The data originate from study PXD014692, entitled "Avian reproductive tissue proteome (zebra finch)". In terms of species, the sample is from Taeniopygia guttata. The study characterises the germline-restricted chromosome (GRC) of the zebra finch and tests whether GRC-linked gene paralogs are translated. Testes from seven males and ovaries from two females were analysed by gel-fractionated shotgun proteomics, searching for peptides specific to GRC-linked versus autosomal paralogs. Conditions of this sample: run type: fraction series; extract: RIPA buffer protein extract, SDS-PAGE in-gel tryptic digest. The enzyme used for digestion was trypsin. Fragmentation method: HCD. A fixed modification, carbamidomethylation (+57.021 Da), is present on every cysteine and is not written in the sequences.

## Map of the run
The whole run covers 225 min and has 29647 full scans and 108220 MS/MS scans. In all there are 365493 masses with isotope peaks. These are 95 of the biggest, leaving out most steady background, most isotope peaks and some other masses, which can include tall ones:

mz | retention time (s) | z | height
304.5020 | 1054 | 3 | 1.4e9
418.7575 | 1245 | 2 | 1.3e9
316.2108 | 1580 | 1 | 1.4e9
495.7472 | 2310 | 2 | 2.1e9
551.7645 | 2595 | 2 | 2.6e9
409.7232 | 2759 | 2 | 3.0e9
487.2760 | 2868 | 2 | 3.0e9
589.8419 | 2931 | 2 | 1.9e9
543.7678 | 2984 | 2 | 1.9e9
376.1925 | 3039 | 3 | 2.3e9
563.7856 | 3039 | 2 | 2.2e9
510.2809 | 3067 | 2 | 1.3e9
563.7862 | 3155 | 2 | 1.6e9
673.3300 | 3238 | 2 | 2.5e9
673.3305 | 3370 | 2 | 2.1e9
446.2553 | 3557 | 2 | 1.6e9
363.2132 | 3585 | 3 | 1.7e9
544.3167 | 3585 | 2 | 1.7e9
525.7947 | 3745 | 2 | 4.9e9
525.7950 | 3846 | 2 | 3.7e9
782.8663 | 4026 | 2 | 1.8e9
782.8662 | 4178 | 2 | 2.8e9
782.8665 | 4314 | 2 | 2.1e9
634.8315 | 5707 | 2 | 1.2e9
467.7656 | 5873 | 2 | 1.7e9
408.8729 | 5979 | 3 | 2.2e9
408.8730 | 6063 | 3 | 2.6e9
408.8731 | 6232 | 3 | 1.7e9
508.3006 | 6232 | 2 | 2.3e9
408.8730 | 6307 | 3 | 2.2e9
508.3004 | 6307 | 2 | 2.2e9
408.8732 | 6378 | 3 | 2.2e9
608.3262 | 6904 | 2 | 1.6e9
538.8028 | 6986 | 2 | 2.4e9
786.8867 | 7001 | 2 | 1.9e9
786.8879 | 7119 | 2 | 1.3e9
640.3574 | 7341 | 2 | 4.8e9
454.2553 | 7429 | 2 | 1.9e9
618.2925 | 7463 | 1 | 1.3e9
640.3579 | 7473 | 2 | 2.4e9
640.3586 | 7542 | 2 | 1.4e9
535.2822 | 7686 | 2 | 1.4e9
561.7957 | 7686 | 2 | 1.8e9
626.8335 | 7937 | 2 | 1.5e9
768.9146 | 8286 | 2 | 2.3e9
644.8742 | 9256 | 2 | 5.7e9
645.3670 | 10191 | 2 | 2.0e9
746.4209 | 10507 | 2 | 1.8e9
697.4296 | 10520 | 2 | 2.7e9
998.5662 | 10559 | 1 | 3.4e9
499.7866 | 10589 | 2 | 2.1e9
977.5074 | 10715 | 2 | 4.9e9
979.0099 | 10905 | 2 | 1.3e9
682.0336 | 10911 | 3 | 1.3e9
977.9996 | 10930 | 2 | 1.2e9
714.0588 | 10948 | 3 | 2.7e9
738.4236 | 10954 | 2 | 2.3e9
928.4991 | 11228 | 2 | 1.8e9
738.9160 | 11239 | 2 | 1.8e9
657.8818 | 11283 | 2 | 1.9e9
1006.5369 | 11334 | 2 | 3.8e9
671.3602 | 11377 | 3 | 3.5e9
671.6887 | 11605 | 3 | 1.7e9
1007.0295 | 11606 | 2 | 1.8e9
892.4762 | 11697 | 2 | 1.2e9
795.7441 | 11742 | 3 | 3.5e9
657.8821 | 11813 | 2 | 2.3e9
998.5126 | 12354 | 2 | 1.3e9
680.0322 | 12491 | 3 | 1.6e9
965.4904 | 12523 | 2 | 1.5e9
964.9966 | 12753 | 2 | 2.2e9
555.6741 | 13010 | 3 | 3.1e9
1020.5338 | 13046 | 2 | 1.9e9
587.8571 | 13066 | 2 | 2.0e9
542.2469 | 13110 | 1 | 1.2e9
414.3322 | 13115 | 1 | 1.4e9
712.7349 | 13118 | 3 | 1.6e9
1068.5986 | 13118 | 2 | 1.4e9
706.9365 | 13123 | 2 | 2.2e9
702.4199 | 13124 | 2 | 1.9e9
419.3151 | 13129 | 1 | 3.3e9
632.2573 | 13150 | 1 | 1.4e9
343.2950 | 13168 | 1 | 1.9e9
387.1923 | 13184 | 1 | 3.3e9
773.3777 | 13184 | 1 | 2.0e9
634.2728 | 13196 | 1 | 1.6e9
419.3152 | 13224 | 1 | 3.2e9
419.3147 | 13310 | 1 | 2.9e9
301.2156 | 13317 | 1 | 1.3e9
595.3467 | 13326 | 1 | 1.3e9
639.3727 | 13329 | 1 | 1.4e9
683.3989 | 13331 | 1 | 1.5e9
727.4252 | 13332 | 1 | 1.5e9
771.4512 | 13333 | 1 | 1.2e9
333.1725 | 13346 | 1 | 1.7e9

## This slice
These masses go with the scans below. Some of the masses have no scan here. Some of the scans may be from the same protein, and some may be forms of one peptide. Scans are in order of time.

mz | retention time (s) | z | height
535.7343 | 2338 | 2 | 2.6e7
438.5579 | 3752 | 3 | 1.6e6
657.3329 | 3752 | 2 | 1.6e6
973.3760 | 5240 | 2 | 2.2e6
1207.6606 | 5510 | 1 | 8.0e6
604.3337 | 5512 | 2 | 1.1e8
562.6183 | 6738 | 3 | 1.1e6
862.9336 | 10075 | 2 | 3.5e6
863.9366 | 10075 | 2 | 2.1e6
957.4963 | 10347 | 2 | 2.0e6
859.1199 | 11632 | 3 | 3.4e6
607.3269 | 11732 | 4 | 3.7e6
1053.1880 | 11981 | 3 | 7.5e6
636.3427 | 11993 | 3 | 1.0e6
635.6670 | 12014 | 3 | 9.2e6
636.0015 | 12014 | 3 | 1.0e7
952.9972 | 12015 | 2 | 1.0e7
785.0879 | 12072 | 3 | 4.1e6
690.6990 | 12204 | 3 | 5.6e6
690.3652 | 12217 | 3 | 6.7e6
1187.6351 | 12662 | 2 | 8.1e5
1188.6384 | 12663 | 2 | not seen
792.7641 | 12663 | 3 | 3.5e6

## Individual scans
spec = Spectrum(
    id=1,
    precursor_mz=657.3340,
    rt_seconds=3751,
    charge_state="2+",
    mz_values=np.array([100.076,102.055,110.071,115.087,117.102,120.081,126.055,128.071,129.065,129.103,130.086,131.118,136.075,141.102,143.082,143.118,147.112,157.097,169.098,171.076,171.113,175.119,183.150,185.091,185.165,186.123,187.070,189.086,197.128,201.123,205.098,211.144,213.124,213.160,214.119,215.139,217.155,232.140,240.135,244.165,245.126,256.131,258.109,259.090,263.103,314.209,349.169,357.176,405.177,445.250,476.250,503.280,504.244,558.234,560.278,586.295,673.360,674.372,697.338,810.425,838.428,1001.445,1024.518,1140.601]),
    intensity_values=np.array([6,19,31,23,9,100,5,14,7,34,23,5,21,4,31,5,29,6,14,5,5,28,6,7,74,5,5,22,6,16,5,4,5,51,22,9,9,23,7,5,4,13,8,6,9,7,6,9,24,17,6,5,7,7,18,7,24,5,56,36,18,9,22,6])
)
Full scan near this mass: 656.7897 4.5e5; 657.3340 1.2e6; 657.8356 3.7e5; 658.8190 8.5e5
Sequence: AAFDVIHDNVGR [0.99]
Ion assignments: 175.12 is y1 +R, 232.14 is y2 +G, 445.25 is y4 +NV, 560.28 is y5 +D, 697.34 is y6 +H, 349.17 is y6++, 810.43 is y7 +I, 1024.52 is y9 +DV, 586.30 is y10++ +F, 143.08 is b2 +AA, 405.18 is b4 +FD, 504.24 is b5 +V, 115.09 is a2, 476.25 is a5, 129.10 is VG-CO internal, 157.10 is VG internal, 185.17 is VI-CO internal, 186.12 is NV-CO internal, 213.16 is VI internal, 214.12 is NV internal, 263.10 is FD internal, 110.07 is imm. H, 120.08 is imm. F

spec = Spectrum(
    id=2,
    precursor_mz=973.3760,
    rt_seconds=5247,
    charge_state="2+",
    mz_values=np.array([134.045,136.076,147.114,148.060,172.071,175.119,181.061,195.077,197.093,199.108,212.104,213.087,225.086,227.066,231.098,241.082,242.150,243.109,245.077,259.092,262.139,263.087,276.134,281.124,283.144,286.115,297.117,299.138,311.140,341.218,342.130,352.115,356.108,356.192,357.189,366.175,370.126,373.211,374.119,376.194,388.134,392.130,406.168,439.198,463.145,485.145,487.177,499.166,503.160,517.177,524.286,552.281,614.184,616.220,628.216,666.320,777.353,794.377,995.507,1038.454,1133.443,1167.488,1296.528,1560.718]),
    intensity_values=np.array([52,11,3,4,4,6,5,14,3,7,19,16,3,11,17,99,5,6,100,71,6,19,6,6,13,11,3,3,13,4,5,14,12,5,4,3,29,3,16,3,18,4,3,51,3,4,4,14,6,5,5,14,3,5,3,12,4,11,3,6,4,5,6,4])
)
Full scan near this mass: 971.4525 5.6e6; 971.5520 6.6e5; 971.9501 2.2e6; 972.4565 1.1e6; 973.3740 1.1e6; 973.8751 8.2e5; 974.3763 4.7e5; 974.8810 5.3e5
Sequence: YFQINQDEEEEEEED [0.99]
Ion assignments: 134.05 is y1 +D, 263.09 is y2 +E, 392.13 is y3 +E, 311.14 is b2 +YF, 439.20 is b3 +Q, 552.28 is b4 +I, 666.32 is b5 +N, 794.38 is b6 +Q, 1038.45 is b8 +DE, 1167.49 is b9 +E, 1296.53 is b10 +E, 245.08 is y2-H2O, 374.12 is y3-H2O, 503.16 is y4-H2O, 777.35 is b6-NH3, 283.14 is a2, 524.29 is a4, 231.10 is EE-CO internal, 241.08 is EE-H2O internal, 242.15 is QI internal, 243.11 is NQ internal, 259.09 is EE internal, 276.13 is FQ internal, 356.19 is QIN internal, 370.13 is EEE-H2O internal, 388.13 is EEE internal, 487.18 is NQDE internal, 517.18 is EEEE internal, 136.08 is imm. Y

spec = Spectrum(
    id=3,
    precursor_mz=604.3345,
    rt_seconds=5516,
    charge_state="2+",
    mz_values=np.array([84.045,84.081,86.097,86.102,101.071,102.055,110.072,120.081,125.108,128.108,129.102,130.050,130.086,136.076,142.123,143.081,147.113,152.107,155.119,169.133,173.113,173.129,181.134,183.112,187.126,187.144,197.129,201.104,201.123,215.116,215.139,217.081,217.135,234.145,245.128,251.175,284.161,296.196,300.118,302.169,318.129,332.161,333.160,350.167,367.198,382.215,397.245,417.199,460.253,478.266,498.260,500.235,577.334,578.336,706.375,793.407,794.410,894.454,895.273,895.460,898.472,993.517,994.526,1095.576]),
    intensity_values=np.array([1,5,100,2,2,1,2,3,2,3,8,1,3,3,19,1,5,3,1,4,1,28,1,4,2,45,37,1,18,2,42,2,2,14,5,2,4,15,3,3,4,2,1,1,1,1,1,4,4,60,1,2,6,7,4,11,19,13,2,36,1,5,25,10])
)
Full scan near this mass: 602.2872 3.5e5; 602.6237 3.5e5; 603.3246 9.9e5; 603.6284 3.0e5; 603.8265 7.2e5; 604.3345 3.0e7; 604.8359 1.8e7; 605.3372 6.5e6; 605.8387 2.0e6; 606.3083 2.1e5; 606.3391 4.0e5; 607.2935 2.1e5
Sequence: ITVTSEVPFSK [0.99]
Ion assignments: 147.11 is y1 +K, 234.15 is y2 +S, 478.27 is y4 +PF, 577.33 is y5 +V, 706.38 is y6 +E, 793.41 is y7 +S, 894.45 is y8 +T, 993.52 is y9 +V, 215.14 is b2 +IT, 129.10 is y1-H2O, 130.09 is y1-NH3, 460.25 is y4-H2O, 197.13 is b2-H2O, 296.20 is b3-H2O, 397.25 is b4-H2O, 187.14 is a2, 173.13 is TV-CO internal, 183.11 is TV-H2O internal, 201.12 is TV internal, 217.08 is SE internal, 217.14 is PF-CO internal, 245.13 is PF internal, 284.16 is TVT-H2O internal, 300.12 is TSE-H2O internal, 302.17 is TVT internal, 318.13 is TSE internal, 332.16 is PFS internal, 417.20 is VTSE internal, 84.05 is imm. E-H2O, 84.08 is imm. K-NH3, 86.10 is imm. L/I, 102.06 is imm. E, 120.08 is imm. F

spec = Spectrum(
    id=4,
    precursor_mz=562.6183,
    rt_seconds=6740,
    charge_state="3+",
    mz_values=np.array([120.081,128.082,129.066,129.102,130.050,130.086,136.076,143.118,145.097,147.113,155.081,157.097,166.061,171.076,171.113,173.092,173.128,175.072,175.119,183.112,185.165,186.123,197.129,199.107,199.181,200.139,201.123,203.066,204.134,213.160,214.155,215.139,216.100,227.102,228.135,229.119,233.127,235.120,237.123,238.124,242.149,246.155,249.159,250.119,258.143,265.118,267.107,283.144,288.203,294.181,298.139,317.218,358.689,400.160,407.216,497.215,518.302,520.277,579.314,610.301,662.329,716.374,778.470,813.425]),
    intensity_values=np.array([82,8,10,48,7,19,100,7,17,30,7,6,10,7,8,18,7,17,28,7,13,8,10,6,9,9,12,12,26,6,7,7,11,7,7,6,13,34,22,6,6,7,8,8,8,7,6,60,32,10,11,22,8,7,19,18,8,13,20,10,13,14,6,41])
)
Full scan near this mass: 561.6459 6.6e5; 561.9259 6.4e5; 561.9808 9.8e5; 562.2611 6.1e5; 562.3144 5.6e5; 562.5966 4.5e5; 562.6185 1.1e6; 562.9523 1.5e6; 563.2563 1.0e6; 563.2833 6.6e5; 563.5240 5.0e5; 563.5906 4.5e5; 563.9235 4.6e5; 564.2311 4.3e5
Sequence: EHLQLDSTLEPEFK [0.90]
Ion assignments: 147.11 is y1 +K, 294.18 is y2 +F, 520.28 is y4 +PE, 267.11 is b2 +EH, 129.10 is y1-H2O, 130.09 is y1-NH3, 120.08 is imm. F

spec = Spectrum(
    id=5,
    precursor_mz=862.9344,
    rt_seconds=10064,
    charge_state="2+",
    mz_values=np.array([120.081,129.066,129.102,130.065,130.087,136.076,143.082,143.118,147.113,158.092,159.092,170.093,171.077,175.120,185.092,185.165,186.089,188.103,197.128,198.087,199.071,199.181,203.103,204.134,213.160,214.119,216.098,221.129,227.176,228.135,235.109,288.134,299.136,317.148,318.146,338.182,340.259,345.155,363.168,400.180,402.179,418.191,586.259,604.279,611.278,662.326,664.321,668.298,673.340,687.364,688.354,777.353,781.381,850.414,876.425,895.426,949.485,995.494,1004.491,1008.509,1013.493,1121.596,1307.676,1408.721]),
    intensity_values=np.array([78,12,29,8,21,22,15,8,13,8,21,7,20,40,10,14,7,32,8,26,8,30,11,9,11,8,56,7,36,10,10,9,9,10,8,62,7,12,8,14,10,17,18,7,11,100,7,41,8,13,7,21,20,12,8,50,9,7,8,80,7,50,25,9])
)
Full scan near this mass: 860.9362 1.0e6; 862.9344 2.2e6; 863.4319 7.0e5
Sequence: TTNTWILNLGGTDYR [0.99]
Ion assignments: 175.12 is y1 +R, 338.18 is y2 +Y, 611.28 is y5 +GTD, 668.30 is y6 +G, 781.38 is y7 +L, 895.43 is y8 +N, 1008.51 is y9 +L, 1121.60 is y10 +I, 1307.68 is y11 +W, 1408.72 is y12 +T, 203.10 is b2 +TT, 317.15 is b3 +N, 418.19 is b4 +T, 604.28 is b5 +W, 158.09 is y1-NH3, 185.09 is b2-H2O, 299.14 is b3-H2O, 400.18 is b4-H2O, 586.26 is b5-H2O, 188.10 is TN-CO internal, 198.09 is TN-H2O internal, 199.18 is IL-CO internal, 216.10 is TN internal, 227.18 is IL internal, 228.14 is LN internal, 288.13 is TW internal, 402.18 is NTW internal, 136.08 is imm. Y, 159.09 is imm. W

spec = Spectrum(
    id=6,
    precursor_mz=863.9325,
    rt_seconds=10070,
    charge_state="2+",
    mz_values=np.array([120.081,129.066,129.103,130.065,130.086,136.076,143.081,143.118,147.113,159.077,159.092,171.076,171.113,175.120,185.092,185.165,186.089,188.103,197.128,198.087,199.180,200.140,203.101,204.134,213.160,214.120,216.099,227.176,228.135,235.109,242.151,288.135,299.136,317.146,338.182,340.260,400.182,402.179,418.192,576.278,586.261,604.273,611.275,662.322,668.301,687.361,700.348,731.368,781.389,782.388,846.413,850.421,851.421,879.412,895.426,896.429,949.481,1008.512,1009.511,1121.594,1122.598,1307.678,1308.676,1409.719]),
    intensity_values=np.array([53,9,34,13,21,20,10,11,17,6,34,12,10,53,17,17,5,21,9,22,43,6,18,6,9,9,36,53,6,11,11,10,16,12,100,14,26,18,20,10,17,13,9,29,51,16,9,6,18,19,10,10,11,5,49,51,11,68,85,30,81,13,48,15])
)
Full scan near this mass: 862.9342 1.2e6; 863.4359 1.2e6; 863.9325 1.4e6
Sequence: TTNTWILNLGGTDYR picked at isotope +2 [0.99]
Ion assignments: 175.12 is y1 +R, 338.18 is y2 +Y, 611.28 is y5 +GTD, 668.30 is y6 +G, 781.39 is y7 +L, 895.43 is y8 +N, 1008.51 is y9 +L, 1121.59 is y10 +I, 1307.68 is y11 +W, 203.10 is b2 +TT, 317.15 is b3 +N, 418.19 is b4 +T, 604.27 is b5 +W, 185.09 is b2-H2O, 299.14 is b3-H2O, 400.18 is b4-H2O, 586.26 is b5-H2O, 576.28 is a5, 198.09 is GGT-H2O internal, 216.10 is GGT internal, 228.14 is LGG internal, 402.18 is NTW internal, 136.08 is imm. Y, 159.09 is imm. W, 782.39 is y7 13C, 896.43 is y8 13C, 1009.51 is y9 13C, 1122.60 is y10 13C, 1308.68 is y11 13C

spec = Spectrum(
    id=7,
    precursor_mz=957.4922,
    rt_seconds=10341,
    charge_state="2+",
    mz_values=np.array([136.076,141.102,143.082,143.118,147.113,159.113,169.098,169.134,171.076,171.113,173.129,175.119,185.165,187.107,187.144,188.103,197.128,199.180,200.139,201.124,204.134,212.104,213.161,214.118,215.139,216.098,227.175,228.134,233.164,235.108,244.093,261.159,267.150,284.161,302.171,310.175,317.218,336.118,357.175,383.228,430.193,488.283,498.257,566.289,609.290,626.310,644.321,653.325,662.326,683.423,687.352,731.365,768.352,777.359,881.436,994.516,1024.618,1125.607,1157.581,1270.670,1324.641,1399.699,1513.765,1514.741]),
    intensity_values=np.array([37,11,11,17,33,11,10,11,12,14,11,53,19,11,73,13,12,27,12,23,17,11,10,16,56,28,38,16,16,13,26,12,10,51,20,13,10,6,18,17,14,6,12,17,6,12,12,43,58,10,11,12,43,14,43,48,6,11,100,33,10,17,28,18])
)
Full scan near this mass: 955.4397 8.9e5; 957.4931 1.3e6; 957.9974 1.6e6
Sequence: TLSVNEIYLLDSGAQYK [0.99]
Ion assignments: 147.11 is y1 +K, 310.18 is y2 +Y, 566.29 is y5 +GAQ, 653.33 is y6 +S, 768.35 is y7 +D, 881.44 is y8 +L, 994.52 is y9 +L, 1157.58 is y10 +Y, 1270.67 is y11 +I, 1399.70 is y12 +E, 1513.77 is y13 +N, 215.14 is b2 +TL, 302.17 is b3 +S, 644.32 is b6 +VNE, 197.13 is b2-H2O, 284.16 is b3-H2O, 383.23 is b4-H2O, 498.26 is b5-NH3, 626.31 is b6-H2O, 187.14 is a2, 159.11 is SV-CO internal, 169.10 is SV-H2O internal, 173.13 is LS-CO internal, 187.11 is SV internal, 199.18 is LL-CO internal, 201.12 is LS internal, 214.12 is VN internal, 216.10 is SGA internal, 227.18 is LL internal, 244.09 is NE internal, 357.18 is NEI internal, 430.19 is SVNE internal, 136.08 is imm. Y

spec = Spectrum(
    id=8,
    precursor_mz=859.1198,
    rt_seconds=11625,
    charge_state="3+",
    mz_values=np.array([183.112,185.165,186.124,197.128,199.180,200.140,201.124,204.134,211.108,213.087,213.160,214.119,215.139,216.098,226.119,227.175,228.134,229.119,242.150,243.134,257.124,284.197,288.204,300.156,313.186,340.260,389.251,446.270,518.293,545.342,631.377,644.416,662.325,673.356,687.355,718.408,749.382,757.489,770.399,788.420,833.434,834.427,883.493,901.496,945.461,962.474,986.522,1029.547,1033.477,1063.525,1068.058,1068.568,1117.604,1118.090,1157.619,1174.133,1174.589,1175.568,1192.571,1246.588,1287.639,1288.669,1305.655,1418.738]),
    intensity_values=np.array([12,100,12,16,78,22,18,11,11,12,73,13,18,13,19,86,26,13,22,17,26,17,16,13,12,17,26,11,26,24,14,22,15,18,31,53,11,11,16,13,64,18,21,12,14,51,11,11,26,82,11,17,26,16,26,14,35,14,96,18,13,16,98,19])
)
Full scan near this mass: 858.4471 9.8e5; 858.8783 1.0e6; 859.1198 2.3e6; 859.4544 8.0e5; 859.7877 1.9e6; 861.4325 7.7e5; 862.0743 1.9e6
Sequence: VIATTTNSIQQIIETEDSLETLR [0.99]
Ion assignments: 288.20 is y2 +LR, 389.25 is y3 +T, 518.29 is y4 +E, 631.38 is y5 +L, 718.41 is y6 +S, 833.43 is y7 +D, 962.47 is y8 +E, 1063.53 is y9 +T, 1192.57 is y10 +E, 1305.66 is y11 +I, 1418.74 is y12 +I, 213.16 is b2 +VI, 284.20 is b3 +A, 788.42 is b8, 901.50 is b9 +I, 1029.55 is b10 +Q, 1157.62 is b11 +Q, 186.12 is y3-H2O++, 945.46 is y8-NH3, 1287.64 is y11-H2O, 770.40 is b8-H2O, 883.49 is b9-H2O, 185.17 is a2, 183.11 is SI-H2O internal, 197.13 is TL-H2O internal, 199.18 is II-CO internal, 201.12 is SI internal, 215.14 is TL internal, 216.10 is TN internal, 227.18 is II internal, 242.15 is IQ internal, 243.13 is IE internal, 257.12 is QQ internal

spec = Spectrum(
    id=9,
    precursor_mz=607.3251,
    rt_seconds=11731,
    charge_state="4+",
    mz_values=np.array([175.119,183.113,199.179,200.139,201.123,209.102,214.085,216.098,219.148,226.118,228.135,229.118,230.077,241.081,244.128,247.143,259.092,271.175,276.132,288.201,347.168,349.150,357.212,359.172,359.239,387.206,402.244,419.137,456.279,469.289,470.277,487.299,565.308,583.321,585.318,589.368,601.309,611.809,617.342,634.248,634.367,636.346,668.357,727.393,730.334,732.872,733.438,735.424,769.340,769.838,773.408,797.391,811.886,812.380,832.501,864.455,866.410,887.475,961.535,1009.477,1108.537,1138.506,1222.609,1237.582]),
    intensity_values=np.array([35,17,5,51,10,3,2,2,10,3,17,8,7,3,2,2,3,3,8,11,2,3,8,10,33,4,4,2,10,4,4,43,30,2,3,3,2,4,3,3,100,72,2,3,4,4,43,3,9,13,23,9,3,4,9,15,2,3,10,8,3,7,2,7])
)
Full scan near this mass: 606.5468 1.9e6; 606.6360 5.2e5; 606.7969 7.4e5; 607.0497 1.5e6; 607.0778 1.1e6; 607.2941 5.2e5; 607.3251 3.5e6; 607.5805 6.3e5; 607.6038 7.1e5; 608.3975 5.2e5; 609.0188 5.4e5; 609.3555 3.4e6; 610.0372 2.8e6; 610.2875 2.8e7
Sequence: LDKVEAAHPFNLEEVVFQALR picked at isotope +1 [0.99]
Ion assignments: 175.12 is y1 +R, 288.20 is y2 +L, 359.24 is y3 +A, 487.30 is y4 +Q, 634.37 is y5 +F, 733.44 is y6 +V, 832.50 is y7 +V, 961.54 is y8 +E, 229.12 is b2 +LD, 357.21 is b3 +K, 456.28 is b4 +V, 585.32 is b5 +E, 727.39 is b7 +AA, 864.46 is b8 +H, 1222.61 is b11 +PFN, 611.81 is b11++, 668.36 is b12++ +L, 732.87 is b13++ +E, 797.39 is b14++ +E, 271.18 is y2-NH3, 469.29 is y4-H2O, 470.28 is y4-NH3, 617.34 is y5-NH3, 887.48 is b16-H2O++, 201.12 is a2, 200.14 is NL-CO internal, 209.10 is AH internal, 219.15 is VF-CO internal, 228.14 is NL internal, 241.08 is EE-H2O internal, 244.13 is DK internal, 247.14 is VF internal, 259.09 is EE internal, 276.13 is FQ internal, 347.17 is FQA internal, 359.17 is PFN internal, 730.33 is PFNLEE internal

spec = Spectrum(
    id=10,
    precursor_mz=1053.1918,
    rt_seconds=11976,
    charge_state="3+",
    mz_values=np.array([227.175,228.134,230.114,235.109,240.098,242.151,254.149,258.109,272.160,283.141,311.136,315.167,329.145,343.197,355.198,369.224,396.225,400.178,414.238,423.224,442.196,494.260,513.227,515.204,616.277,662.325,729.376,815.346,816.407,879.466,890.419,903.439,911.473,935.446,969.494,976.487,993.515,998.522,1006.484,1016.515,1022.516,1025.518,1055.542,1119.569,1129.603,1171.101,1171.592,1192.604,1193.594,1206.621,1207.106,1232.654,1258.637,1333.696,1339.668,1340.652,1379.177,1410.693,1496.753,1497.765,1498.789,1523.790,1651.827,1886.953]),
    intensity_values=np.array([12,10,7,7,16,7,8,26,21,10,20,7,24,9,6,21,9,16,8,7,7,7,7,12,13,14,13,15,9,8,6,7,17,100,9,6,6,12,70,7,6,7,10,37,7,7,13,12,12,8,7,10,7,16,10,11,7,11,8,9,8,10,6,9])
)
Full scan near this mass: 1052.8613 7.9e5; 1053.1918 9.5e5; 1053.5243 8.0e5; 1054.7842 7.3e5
Sequence: TAVAASDLSSLLESEGQYTLLAPTNEAFEK picked at isotope +2 [0.90]; TAVAASDLSSLLESEGQ[Deamidated]YTLLAPTNEAFEK picked at isotope +1 [0.05]
Either deamidation, or the instrument picked a heavier isotope.
Ion assignments (first sequence): 423.22 is y3 +FEK, 494.26 is y4 +A, 935.45 is y8, 1006.48 is y9 +A, 1119.57 is y10 +L, 1232.65 is y11 +L, 1333.70 is y12 +T, 1496.75 is y13 +Y, 272.16 is b3 +TAV, 343.20 is b4 +A, 414.24 is b5 +A, 729.38 is b8 +SDL, 816.41 is b9 +S, 903.44 is b10 +S, 1016.52 is b11 +L, 1129.60 is b12 +L, 1258.64 is b13 +E, 254.15 is b3-H2O, 396.23 is b5-H2O, 998.52 is b11-H2O, 227.18 is LL internal, 230.11 is AAS internal, 242.15 is AVA internal, 442.20 is PTNE internal, 513.23 is PTNEA internal, 1497.77 is y13 13C

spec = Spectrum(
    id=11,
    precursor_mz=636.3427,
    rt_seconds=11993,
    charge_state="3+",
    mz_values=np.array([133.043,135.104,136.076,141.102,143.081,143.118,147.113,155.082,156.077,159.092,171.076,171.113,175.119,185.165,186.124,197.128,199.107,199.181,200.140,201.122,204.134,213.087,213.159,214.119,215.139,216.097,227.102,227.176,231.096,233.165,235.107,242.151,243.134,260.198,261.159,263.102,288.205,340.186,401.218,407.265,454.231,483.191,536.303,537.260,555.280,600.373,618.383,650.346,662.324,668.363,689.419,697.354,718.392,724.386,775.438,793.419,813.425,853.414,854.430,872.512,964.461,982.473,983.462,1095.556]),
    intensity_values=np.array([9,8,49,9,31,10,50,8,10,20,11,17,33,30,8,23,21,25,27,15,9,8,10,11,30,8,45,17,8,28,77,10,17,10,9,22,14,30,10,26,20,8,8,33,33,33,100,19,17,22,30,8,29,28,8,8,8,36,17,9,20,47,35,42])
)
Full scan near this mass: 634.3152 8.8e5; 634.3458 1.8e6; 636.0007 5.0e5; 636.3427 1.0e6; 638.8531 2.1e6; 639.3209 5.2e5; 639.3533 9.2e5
Sequence: AAPEINTLIEESTEFIK picked at isotope +2 [0.90]
Ion assignments: 147.11 is y1 +K, 260.20 is y2 +I, 407.27 is y3 +F, 204.13 is y3++, 536.30 is y4 +E, 724.39 is y6 +ST, 982.47 is y8 +EE, 1095.56 is y9 +I, 143.08 is b2 +AA, 697.35 is b7, 964.46 is y8-H2O, 793.42 is b8-NH3, 340.19 is PEI internal, 454.23 is PEIN internal, 555.28 is PEINT internal, 668.36 is PEINTL internal

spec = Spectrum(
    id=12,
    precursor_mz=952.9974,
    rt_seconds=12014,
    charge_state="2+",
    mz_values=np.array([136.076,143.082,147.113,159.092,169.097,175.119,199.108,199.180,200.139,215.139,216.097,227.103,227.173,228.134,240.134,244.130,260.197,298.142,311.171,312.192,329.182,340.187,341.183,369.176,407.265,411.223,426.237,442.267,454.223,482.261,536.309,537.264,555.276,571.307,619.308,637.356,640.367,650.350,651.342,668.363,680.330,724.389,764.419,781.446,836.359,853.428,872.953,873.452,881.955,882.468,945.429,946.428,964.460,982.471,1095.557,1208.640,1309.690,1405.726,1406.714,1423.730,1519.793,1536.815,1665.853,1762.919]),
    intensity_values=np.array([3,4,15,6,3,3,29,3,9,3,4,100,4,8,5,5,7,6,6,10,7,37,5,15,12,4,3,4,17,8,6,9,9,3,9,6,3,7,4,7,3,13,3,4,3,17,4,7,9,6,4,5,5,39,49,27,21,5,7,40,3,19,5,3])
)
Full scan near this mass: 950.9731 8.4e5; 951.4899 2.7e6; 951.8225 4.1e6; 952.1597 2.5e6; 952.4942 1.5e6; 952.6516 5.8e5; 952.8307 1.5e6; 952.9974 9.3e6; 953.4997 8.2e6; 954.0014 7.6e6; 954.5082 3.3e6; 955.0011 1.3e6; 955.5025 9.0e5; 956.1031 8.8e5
Sequence: AAPEINTLIEESTEFIK [0.99]
Ion assignments: 147.11 is y1 +K, 260.20 is y2 +I, 407.27 is y3 +F, 536.31 is y4 +E, 637.36 is y5 +T, 724.39 is y6 +S, 853.43 is y7 +E, 982.47 is y8 +E, 1095.56 is y9 +I, 1208.64 is y10 +L, 1309.69 is y11 +T, 1423.73 is y12 +N, 1536.82 is y13 +I, 1665.85 is y14 +E, 1762.92 is y15 +P, 881.96 is y15++, 143.08 is b2 +AA, 240.13 is b3 +P, 369.18 is b4 +E, 482.26 is b5 +I, 964.46 is y8-H2O, 1405.73 is y12-H2O, 1406.71 is y12-NH3, 1519.79 is y13-NH3, 872.95 is y15-H2O++, 873.45 is y15-NH3++, 680.33 is b7-NH3, 341.18 is a4, 169.10 is AP internal, 199.11 is PE-CO internal, 199.18 is LI-CO internal, 200.14 is IN-CO internal, 215.14 is TL internal, 216.10 is NT internal, 227.10 is PE internal, 227.17 is LI internal, 228.13 is IN internal, 298.14 is APE internal, 311.17 is INT-H2O internal, 329.18 is INT internal, 340.19 is PEI internal, 411.22 is APEI internal, 442.27 is INTL internal, 555.28 is PEINT internal, 668.36 is PEINTL internal

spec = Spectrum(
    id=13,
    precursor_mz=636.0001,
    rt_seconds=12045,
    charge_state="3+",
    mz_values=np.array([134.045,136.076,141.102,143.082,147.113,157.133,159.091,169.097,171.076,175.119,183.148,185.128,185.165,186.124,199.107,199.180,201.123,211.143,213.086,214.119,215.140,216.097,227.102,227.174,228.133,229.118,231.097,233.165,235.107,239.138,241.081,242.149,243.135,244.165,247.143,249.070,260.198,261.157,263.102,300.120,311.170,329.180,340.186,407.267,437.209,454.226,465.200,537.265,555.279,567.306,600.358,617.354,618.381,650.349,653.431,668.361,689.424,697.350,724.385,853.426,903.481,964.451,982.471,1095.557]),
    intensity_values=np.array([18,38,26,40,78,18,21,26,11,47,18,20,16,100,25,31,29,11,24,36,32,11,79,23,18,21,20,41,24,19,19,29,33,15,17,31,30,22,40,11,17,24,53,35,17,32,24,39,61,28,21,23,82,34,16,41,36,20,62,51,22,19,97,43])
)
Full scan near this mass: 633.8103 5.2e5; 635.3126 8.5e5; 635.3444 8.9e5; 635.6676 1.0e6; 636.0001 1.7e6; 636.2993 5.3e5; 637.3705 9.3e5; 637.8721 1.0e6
Sequence: AAPEINTLIEESTEFIK picked at isotope +1 [0.99]
Ion assignments: 147.11 is y1 +K, 260.20 is y2 +I, 407.27 is y3 +F, 724.39 is y6 +STE, 853.43 is y7 +E, 982.47 is y8 +E, 1095.56 is y9 +I, 143.08 is b2 +AA, 697.35 is b7, 964.45 is y8-H2O, 311.17 is INT-H2O internal, 329.18 is INT internal, 340.19 is PEI internal, 454.23 is PEIN internal, 465.20 is STEF internal, 555.28 is PEINT internal, 668.36 is PEINTL internal

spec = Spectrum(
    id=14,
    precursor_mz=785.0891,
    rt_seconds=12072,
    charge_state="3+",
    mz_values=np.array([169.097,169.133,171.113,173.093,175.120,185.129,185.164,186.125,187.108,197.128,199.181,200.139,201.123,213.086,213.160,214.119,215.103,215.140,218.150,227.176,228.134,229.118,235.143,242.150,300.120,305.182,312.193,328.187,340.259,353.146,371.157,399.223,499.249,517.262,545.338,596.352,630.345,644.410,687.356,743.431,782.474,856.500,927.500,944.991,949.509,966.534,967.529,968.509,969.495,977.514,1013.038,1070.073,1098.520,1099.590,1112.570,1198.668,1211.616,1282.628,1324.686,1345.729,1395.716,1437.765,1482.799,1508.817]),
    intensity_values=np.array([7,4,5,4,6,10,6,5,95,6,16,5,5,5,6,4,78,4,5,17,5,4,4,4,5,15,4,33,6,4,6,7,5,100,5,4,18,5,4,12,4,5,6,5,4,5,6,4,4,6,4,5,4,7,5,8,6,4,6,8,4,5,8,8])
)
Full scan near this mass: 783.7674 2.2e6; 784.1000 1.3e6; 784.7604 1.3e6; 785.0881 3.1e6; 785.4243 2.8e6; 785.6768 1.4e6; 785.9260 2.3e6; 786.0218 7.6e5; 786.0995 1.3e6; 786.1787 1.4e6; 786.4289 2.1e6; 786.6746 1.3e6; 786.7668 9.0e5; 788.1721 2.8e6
Sequence: DVLATN[Deamidated]GVVHFVNELLIPDSAK picked at isotope +1 [0.90]
Ion assignments: 218.15 is y2 +AK, 305.18 is y3 +S, 517.26 is y5 +PD, 630.35 is y6 +I, 743.43 is y7 +L, 1099.59 is y10 +NEL, 1198.67 is y11 +V, 1345.73 is y12 +F, 1482.80 is y13 +H, 977.51 is y18++, 1013.04 is y19++ +A, 215.10 is b2 +DV, 328.19 is b3 +L, 399.22 is b4 +A, 200.14 is y2-H2O, 201.12 is y2-NH3, 499.25 is y5-H2O, 968.51 is y18-H2O++, 187.11 is a2, 173.09 is AT internal, 185.13 is LA internal, 185.16 is VL-CO internal, 186.13 is VN-CO internal, 199.18 is LL-CO internal, 213.09 is PD internal, 213.16 is VL internal, 214.12 is VN internal, 227.18 is LL internal, 300.12 is PDS internal, 340.26 is LLI internal, 371.16 is PDSA internal

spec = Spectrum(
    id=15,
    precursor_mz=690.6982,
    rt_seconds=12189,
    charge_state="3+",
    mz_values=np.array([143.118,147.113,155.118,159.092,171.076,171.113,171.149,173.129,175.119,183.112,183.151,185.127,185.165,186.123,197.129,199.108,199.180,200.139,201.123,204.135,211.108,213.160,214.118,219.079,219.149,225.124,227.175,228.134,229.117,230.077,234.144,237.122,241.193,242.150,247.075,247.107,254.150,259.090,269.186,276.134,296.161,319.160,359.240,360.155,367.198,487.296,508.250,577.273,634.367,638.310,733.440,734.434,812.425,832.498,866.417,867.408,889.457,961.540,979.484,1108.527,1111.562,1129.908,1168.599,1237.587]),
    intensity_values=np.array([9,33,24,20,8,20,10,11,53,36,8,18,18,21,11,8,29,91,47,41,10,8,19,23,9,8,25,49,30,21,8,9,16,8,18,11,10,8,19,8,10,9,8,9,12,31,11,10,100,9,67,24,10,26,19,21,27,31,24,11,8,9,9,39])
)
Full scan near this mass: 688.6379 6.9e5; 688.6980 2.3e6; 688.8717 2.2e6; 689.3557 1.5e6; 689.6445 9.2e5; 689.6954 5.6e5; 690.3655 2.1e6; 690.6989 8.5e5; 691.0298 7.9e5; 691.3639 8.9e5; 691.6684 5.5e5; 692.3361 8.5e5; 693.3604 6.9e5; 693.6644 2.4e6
Sequence: VEAAHPFNLEEVVFQALR picked at isotope +1 [0.99]
Ion assignments: 175.12 is y1 +R, 359.24 is y3 +AL, 487.30 is y4 +Q, 634.37 is y5 +F, 733.44 is y6 +V, 832.50 is y7 +V, 961.54 is y8 +E, 229.12 is b2 +VE, 508.25 is b5 +AAH, 866.42 is b8 +PFN, 979.48 is b9 +L, 1108.53 is b10 +E, 1237.59 is b11 +E, 211.11 is b2-H2O, 201.12 is a2

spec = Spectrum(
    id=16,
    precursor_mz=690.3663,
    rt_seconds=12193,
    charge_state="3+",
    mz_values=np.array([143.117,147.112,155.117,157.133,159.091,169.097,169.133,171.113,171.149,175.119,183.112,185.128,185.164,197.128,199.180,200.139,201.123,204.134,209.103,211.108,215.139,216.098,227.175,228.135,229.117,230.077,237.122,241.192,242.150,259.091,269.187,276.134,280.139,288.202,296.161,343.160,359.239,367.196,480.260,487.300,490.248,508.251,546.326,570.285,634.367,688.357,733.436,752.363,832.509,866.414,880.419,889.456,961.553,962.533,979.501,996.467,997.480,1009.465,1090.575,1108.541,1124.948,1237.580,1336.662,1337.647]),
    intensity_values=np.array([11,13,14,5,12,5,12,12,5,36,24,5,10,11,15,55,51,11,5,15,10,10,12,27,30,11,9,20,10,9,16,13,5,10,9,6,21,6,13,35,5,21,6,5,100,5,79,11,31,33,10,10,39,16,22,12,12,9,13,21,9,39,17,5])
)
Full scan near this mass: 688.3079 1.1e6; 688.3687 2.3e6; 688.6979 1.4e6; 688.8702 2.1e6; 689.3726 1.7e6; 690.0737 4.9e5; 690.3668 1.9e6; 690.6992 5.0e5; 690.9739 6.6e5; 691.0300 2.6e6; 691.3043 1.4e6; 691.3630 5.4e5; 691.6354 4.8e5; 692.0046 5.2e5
Sequence: VEAAHPFNLEEVVFQALR [0.99]
Ion assignments: 175.12 is y1 +R, 288.20 is y2 +L, 359.24 is y3 +A, 487.30 is y4 +Q, 634.37 is y5 +F, 733.44 is y6 +V, 832.51 is y7 +V, 961.55 is y8 +E, 1090.58 is y9 +E, 229.12 is b2 +VE, 508.25 is b5 +AAH, 752.36 is b7 +PF, 866.41 is b8 +N, 979.50 is b9 +L, 490.25 is b9++, 1108.54 is b10 +E, 1237.58 is b11 +E, 1336.66 is b12 +V, 211.11 is b2-H2O, 201.12 is a2, 157.13 is AL-CO internal, 185.13 is AL internal, 200.14 is NL-CO internal, 209.10 is AH internal, 228.14 is NL internal, 259.09 is EE internal, 276.13 is FQ internal, 280.14 is AAH internal

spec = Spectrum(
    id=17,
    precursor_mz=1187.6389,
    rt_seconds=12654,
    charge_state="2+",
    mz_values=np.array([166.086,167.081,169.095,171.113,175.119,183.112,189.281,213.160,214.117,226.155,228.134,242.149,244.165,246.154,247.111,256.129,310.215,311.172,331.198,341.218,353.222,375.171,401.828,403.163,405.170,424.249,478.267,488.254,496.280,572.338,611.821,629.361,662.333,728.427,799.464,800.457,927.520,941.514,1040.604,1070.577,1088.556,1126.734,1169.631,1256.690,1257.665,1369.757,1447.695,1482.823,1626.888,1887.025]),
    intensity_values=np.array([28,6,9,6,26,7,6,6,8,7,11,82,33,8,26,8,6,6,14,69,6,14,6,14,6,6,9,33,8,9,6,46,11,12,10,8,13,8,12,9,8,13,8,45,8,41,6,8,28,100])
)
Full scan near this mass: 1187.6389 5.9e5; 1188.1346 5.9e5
Sequence: IQVM[Oxidation]PYGSILSELQAVGAGLSPK [0.99]
Ion assignments: 244.17 is y2 +PK, 331.20 is y3 +S, 572.34 is y6 +AGL, 629.36 is y7 +G, 728.43 is y8 +V, 799.46 is y9 +A, 927.52 is y10 +Q, 1040.60 is y11 +L, 1169.63 is y12 +E, 1256.69 is y13 +S, 1369.76 is y14 +L, 1482.82 is y15 +I, 1626.89 is y17 +GS, 1887.03 is y19 +PY, 242.15 is b2 +IQ, 341.22 is b3 +V, 488.25 is b4 +M[Oxidation], 226.16 is y2-H2O, 171.11 is AV internal, 228.13 is QV internal, 247.11 is VM[Oxidation] internal, 375.17 is QVM[Oxidation] internal

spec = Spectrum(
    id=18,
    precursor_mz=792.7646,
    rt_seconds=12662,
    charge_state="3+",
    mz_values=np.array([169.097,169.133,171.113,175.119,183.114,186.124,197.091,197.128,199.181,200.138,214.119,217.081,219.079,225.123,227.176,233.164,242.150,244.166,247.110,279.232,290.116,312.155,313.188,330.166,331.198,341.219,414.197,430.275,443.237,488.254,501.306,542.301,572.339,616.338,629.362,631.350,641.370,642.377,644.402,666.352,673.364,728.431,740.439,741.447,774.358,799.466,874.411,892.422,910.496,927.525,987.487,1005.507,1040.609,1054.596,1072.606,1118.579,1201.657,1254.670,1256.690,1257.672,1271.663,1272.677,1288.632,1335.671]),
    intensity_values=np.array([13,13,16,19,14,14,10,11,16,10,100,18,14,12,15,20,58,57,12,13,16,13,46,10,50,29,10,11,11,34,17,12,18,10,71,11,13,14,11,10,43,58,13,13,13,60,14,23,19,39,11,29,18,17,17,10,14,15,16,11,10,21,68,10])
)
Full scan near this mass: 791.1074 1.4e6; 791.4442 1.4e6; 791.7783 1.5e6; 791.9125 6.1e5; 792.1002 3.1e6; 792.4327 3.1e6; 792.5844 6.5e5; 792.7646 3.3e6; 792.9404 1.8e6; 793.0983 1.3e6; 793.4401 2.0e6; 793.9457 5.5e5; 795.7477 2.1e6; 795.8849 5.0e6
Sequence: IQVM[Oxidation]PYGSILSELQAVGAGLSPK picked at isotope +2 [0.99]
Ion assignments: 244.17 is y2 +PK, 331.20 is y3 +S, 501.31 is y5 +GL, 572.34 is y6 +A, 629.36 is y7 +G, 728.43 is y8 +V, 799.47 is y9 +A, 927.53 is y10 +Q, 1040.61 is y11 +L, 1256.69 is y13 +SE, 242.15 is b2 +IQ, 341.22 is b3 +V, 488.25 is b4 +M[Oxidation], 892.42 is b8, 1005.51 is b9 +I, 313.19 is y3-H2O, 910.50 is y10-NH3, 225.12 is b2-NH3, 874.41 is b8-H2O, 1054.60 is b10-CH4SO, 171.11 is AV internal, 199.18 is IL-CO internal, 217.08 is SE internal, 227.18 is IL internal, 247.11 is VM[Oxidation] internal, 312.16 is LSE-H2O internal, 330.17 is LSE internal

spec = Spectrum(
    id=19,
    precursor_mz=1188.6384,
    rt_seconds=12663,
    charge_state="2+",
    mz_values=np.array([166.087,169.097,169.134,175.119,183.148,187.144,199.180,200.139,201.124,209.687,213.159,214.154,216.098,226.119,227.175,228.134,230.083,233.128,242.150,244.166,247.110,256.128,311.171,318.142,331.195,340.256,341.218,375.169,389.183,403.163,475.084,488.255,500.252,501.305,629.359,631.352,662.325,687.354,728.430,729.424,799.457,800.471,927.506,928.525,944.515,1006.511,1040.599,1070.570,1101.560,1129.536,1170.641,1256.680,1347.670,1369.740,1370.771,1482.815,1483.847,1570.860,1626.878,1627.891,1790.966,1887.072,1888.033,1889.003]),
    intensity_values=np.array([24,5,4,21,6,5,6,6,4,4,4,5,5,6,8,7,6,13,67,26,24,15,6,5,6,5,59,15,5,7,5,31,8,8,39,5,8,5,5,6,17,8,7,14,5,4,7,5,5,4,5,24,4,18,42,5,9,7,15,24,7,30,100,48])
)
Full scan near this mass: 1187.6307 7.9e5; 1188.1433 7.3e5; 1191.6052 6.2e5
Sequence: IQVM[Oxidation]PYGSILSELQ[Deamidated]AVGAGLSPK picked at isotope +1 [0.85]; IQVM[Oxidation]PYGSILSELQAVGAGLSPK picked at isotope +2 [0.05]
Either deamidation, or the instrument picked a heavier isotope.
Ion assignments (first sequence): 244.17 is y2 +PK, 331.20 is y3 +S, 501.31 is y5 +GL, 629.36 is y7 +GA, 728.43 is y8 +V, 799.46 is y9 +A, 928.53 is y10 +Q[Deamidated], 1170.64 is y12 +EL, 1370.77 is y14 +LS, 1483.85 is y15 +I, 1570.86 is y16 +S, 1627.89 is y17 +G, 1790.97 is y18 +Y, 1888.03 is y19 +P, 944.52 is y19++, 242.15 is b2 +IQ, 341.22 is b3 +V, 488.26 is b4 +M[Oxidation], 1101.56 is b10-NH3, 214.15 is a2, 199.18 is IL-CO internal, 200.14 is QV-CO internal, 201.12 is SI internal, 227.18 is IL internal, 228.13 is QV internal, 247.11 is VM[Oxidation] internal, 375.17 is QVM[Oxidation] internal

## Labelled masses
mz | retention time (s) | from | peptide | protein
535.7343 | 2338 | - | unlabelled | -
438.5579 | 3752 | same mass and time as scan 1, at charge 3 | AAFDVIHDNVGR | FADD
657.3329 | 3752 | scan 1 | AAFDVIHDNVGR | FADD
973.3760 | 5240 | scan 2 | YFQINQDEEEEEEED | ICMT
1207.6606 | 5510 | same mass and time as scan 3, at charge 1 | ITVTSEVPFSK | ICMT
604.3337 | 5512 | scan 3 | ITVTSEVPFSK | ICMT
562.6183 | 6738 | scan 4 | EHLQLDSTLEPEFK | XPNPEP1
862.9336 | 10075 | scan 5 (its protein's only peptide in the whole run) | TTNTWILNLGGTDYR | Fas apoptotic inhibitory molecule 1 (A0A674HA11) (rests on one peptide)
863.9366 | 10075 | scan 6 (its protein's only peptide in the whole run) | TTNTWILNLGGTDYR picked at isotope +2 | Fas apoptotic inhibitory molecule 1 (A0A674HA11) (rests on one peptide)
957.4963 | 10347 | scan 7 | TLSVNEIYLLDSGAQYK | XPNPEP1
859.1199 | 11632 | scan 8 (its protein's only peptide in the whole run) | VIATTTNSIQQIIETEDSLETLR | TGFBI (rests on one peptide)
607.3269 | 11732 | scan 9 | LDKVEAAHPFNLEEVVFQALR picked at isotope +1 | FADD
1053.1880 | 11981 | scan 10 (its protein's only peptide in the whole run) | TAVAASDLSSLLESEGQYTLLAPTNEAFEK picked at isotope +2 | TGFBI (rests on one peptide)
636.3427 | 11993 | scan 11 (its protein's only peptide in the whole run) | AAPEINTLIEESTEFIK picked at isotope +2 | FUNDC1 (rests on one peptide)
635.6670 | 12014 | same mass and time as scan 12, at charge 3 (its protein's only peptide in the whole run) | AAPEINTLIEESTEFIK | FUNDC1 (rests on one peptide)
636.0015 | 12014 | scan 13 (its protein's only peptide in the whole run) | AAPEINTLIEESTEFIK picked at isotope +1 | FUNDC1 (rests on one peptide)
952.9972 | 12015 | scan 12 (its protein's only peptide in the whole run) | AAPEINTLIEESTEFIK | FUNDC1 (rests on one peptide)
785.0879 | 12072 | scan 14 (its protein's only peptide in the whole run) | DVLATN[Deamidated]GVVHFVNELLIPDSAK picked at isotope +1 | TGFBI (rests on one peptide)
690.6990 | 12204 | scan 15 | VEAAHPFNLEEVVFQALR picked at isotope +1 | FADD
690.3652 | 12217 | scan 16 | VEAAHPFNLEEVVFQALR | FADD
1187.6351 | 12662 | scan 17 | IQVM[Oxidation]PYGSILSELQAVGAGLSPK | XPNPEP1
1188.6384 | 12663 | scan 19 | IQVM[Oxidation]PYGSILSELQ[Deamidated]AVGAGLSPK picked at isotope +1 | XPNPEP1
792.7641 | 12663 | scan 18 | IQVM[Oxidation]PYGSILSELQAVGAGLSPK picked at isotope +2 | XPNPEP1

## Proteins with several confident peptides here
- Scans 1, 9, 15 and 16: 3 peptides of Fas associated via death domain (FADD, A0A674HGK2). These scans cover residues 131-142 and 158-178 of its 221 residues.
- Scans 2 and 3: 2 peptides of Protein-S-isoprenylcysteine O-methyltransferase (ICMT, H0YWM0). These scans cover residues 380-390 and 424-438 of its 438 residues.
- Scans 4, 7, 17, 18 and 19: 3 peptides of Xaa-Pro aminopeptidase 1 (XPNPEP1, H0ZJX2). These scans cover residues 249-285 and 405-421 of its 623 residues.
- Scans 8, 10 and 14: 3 peptides of Transforming growth factor-beta-induced protein ig-h3 (TGFBI, A0A674GMF2). These scans cover residues 275-327 and 396-417 of its 728 residues.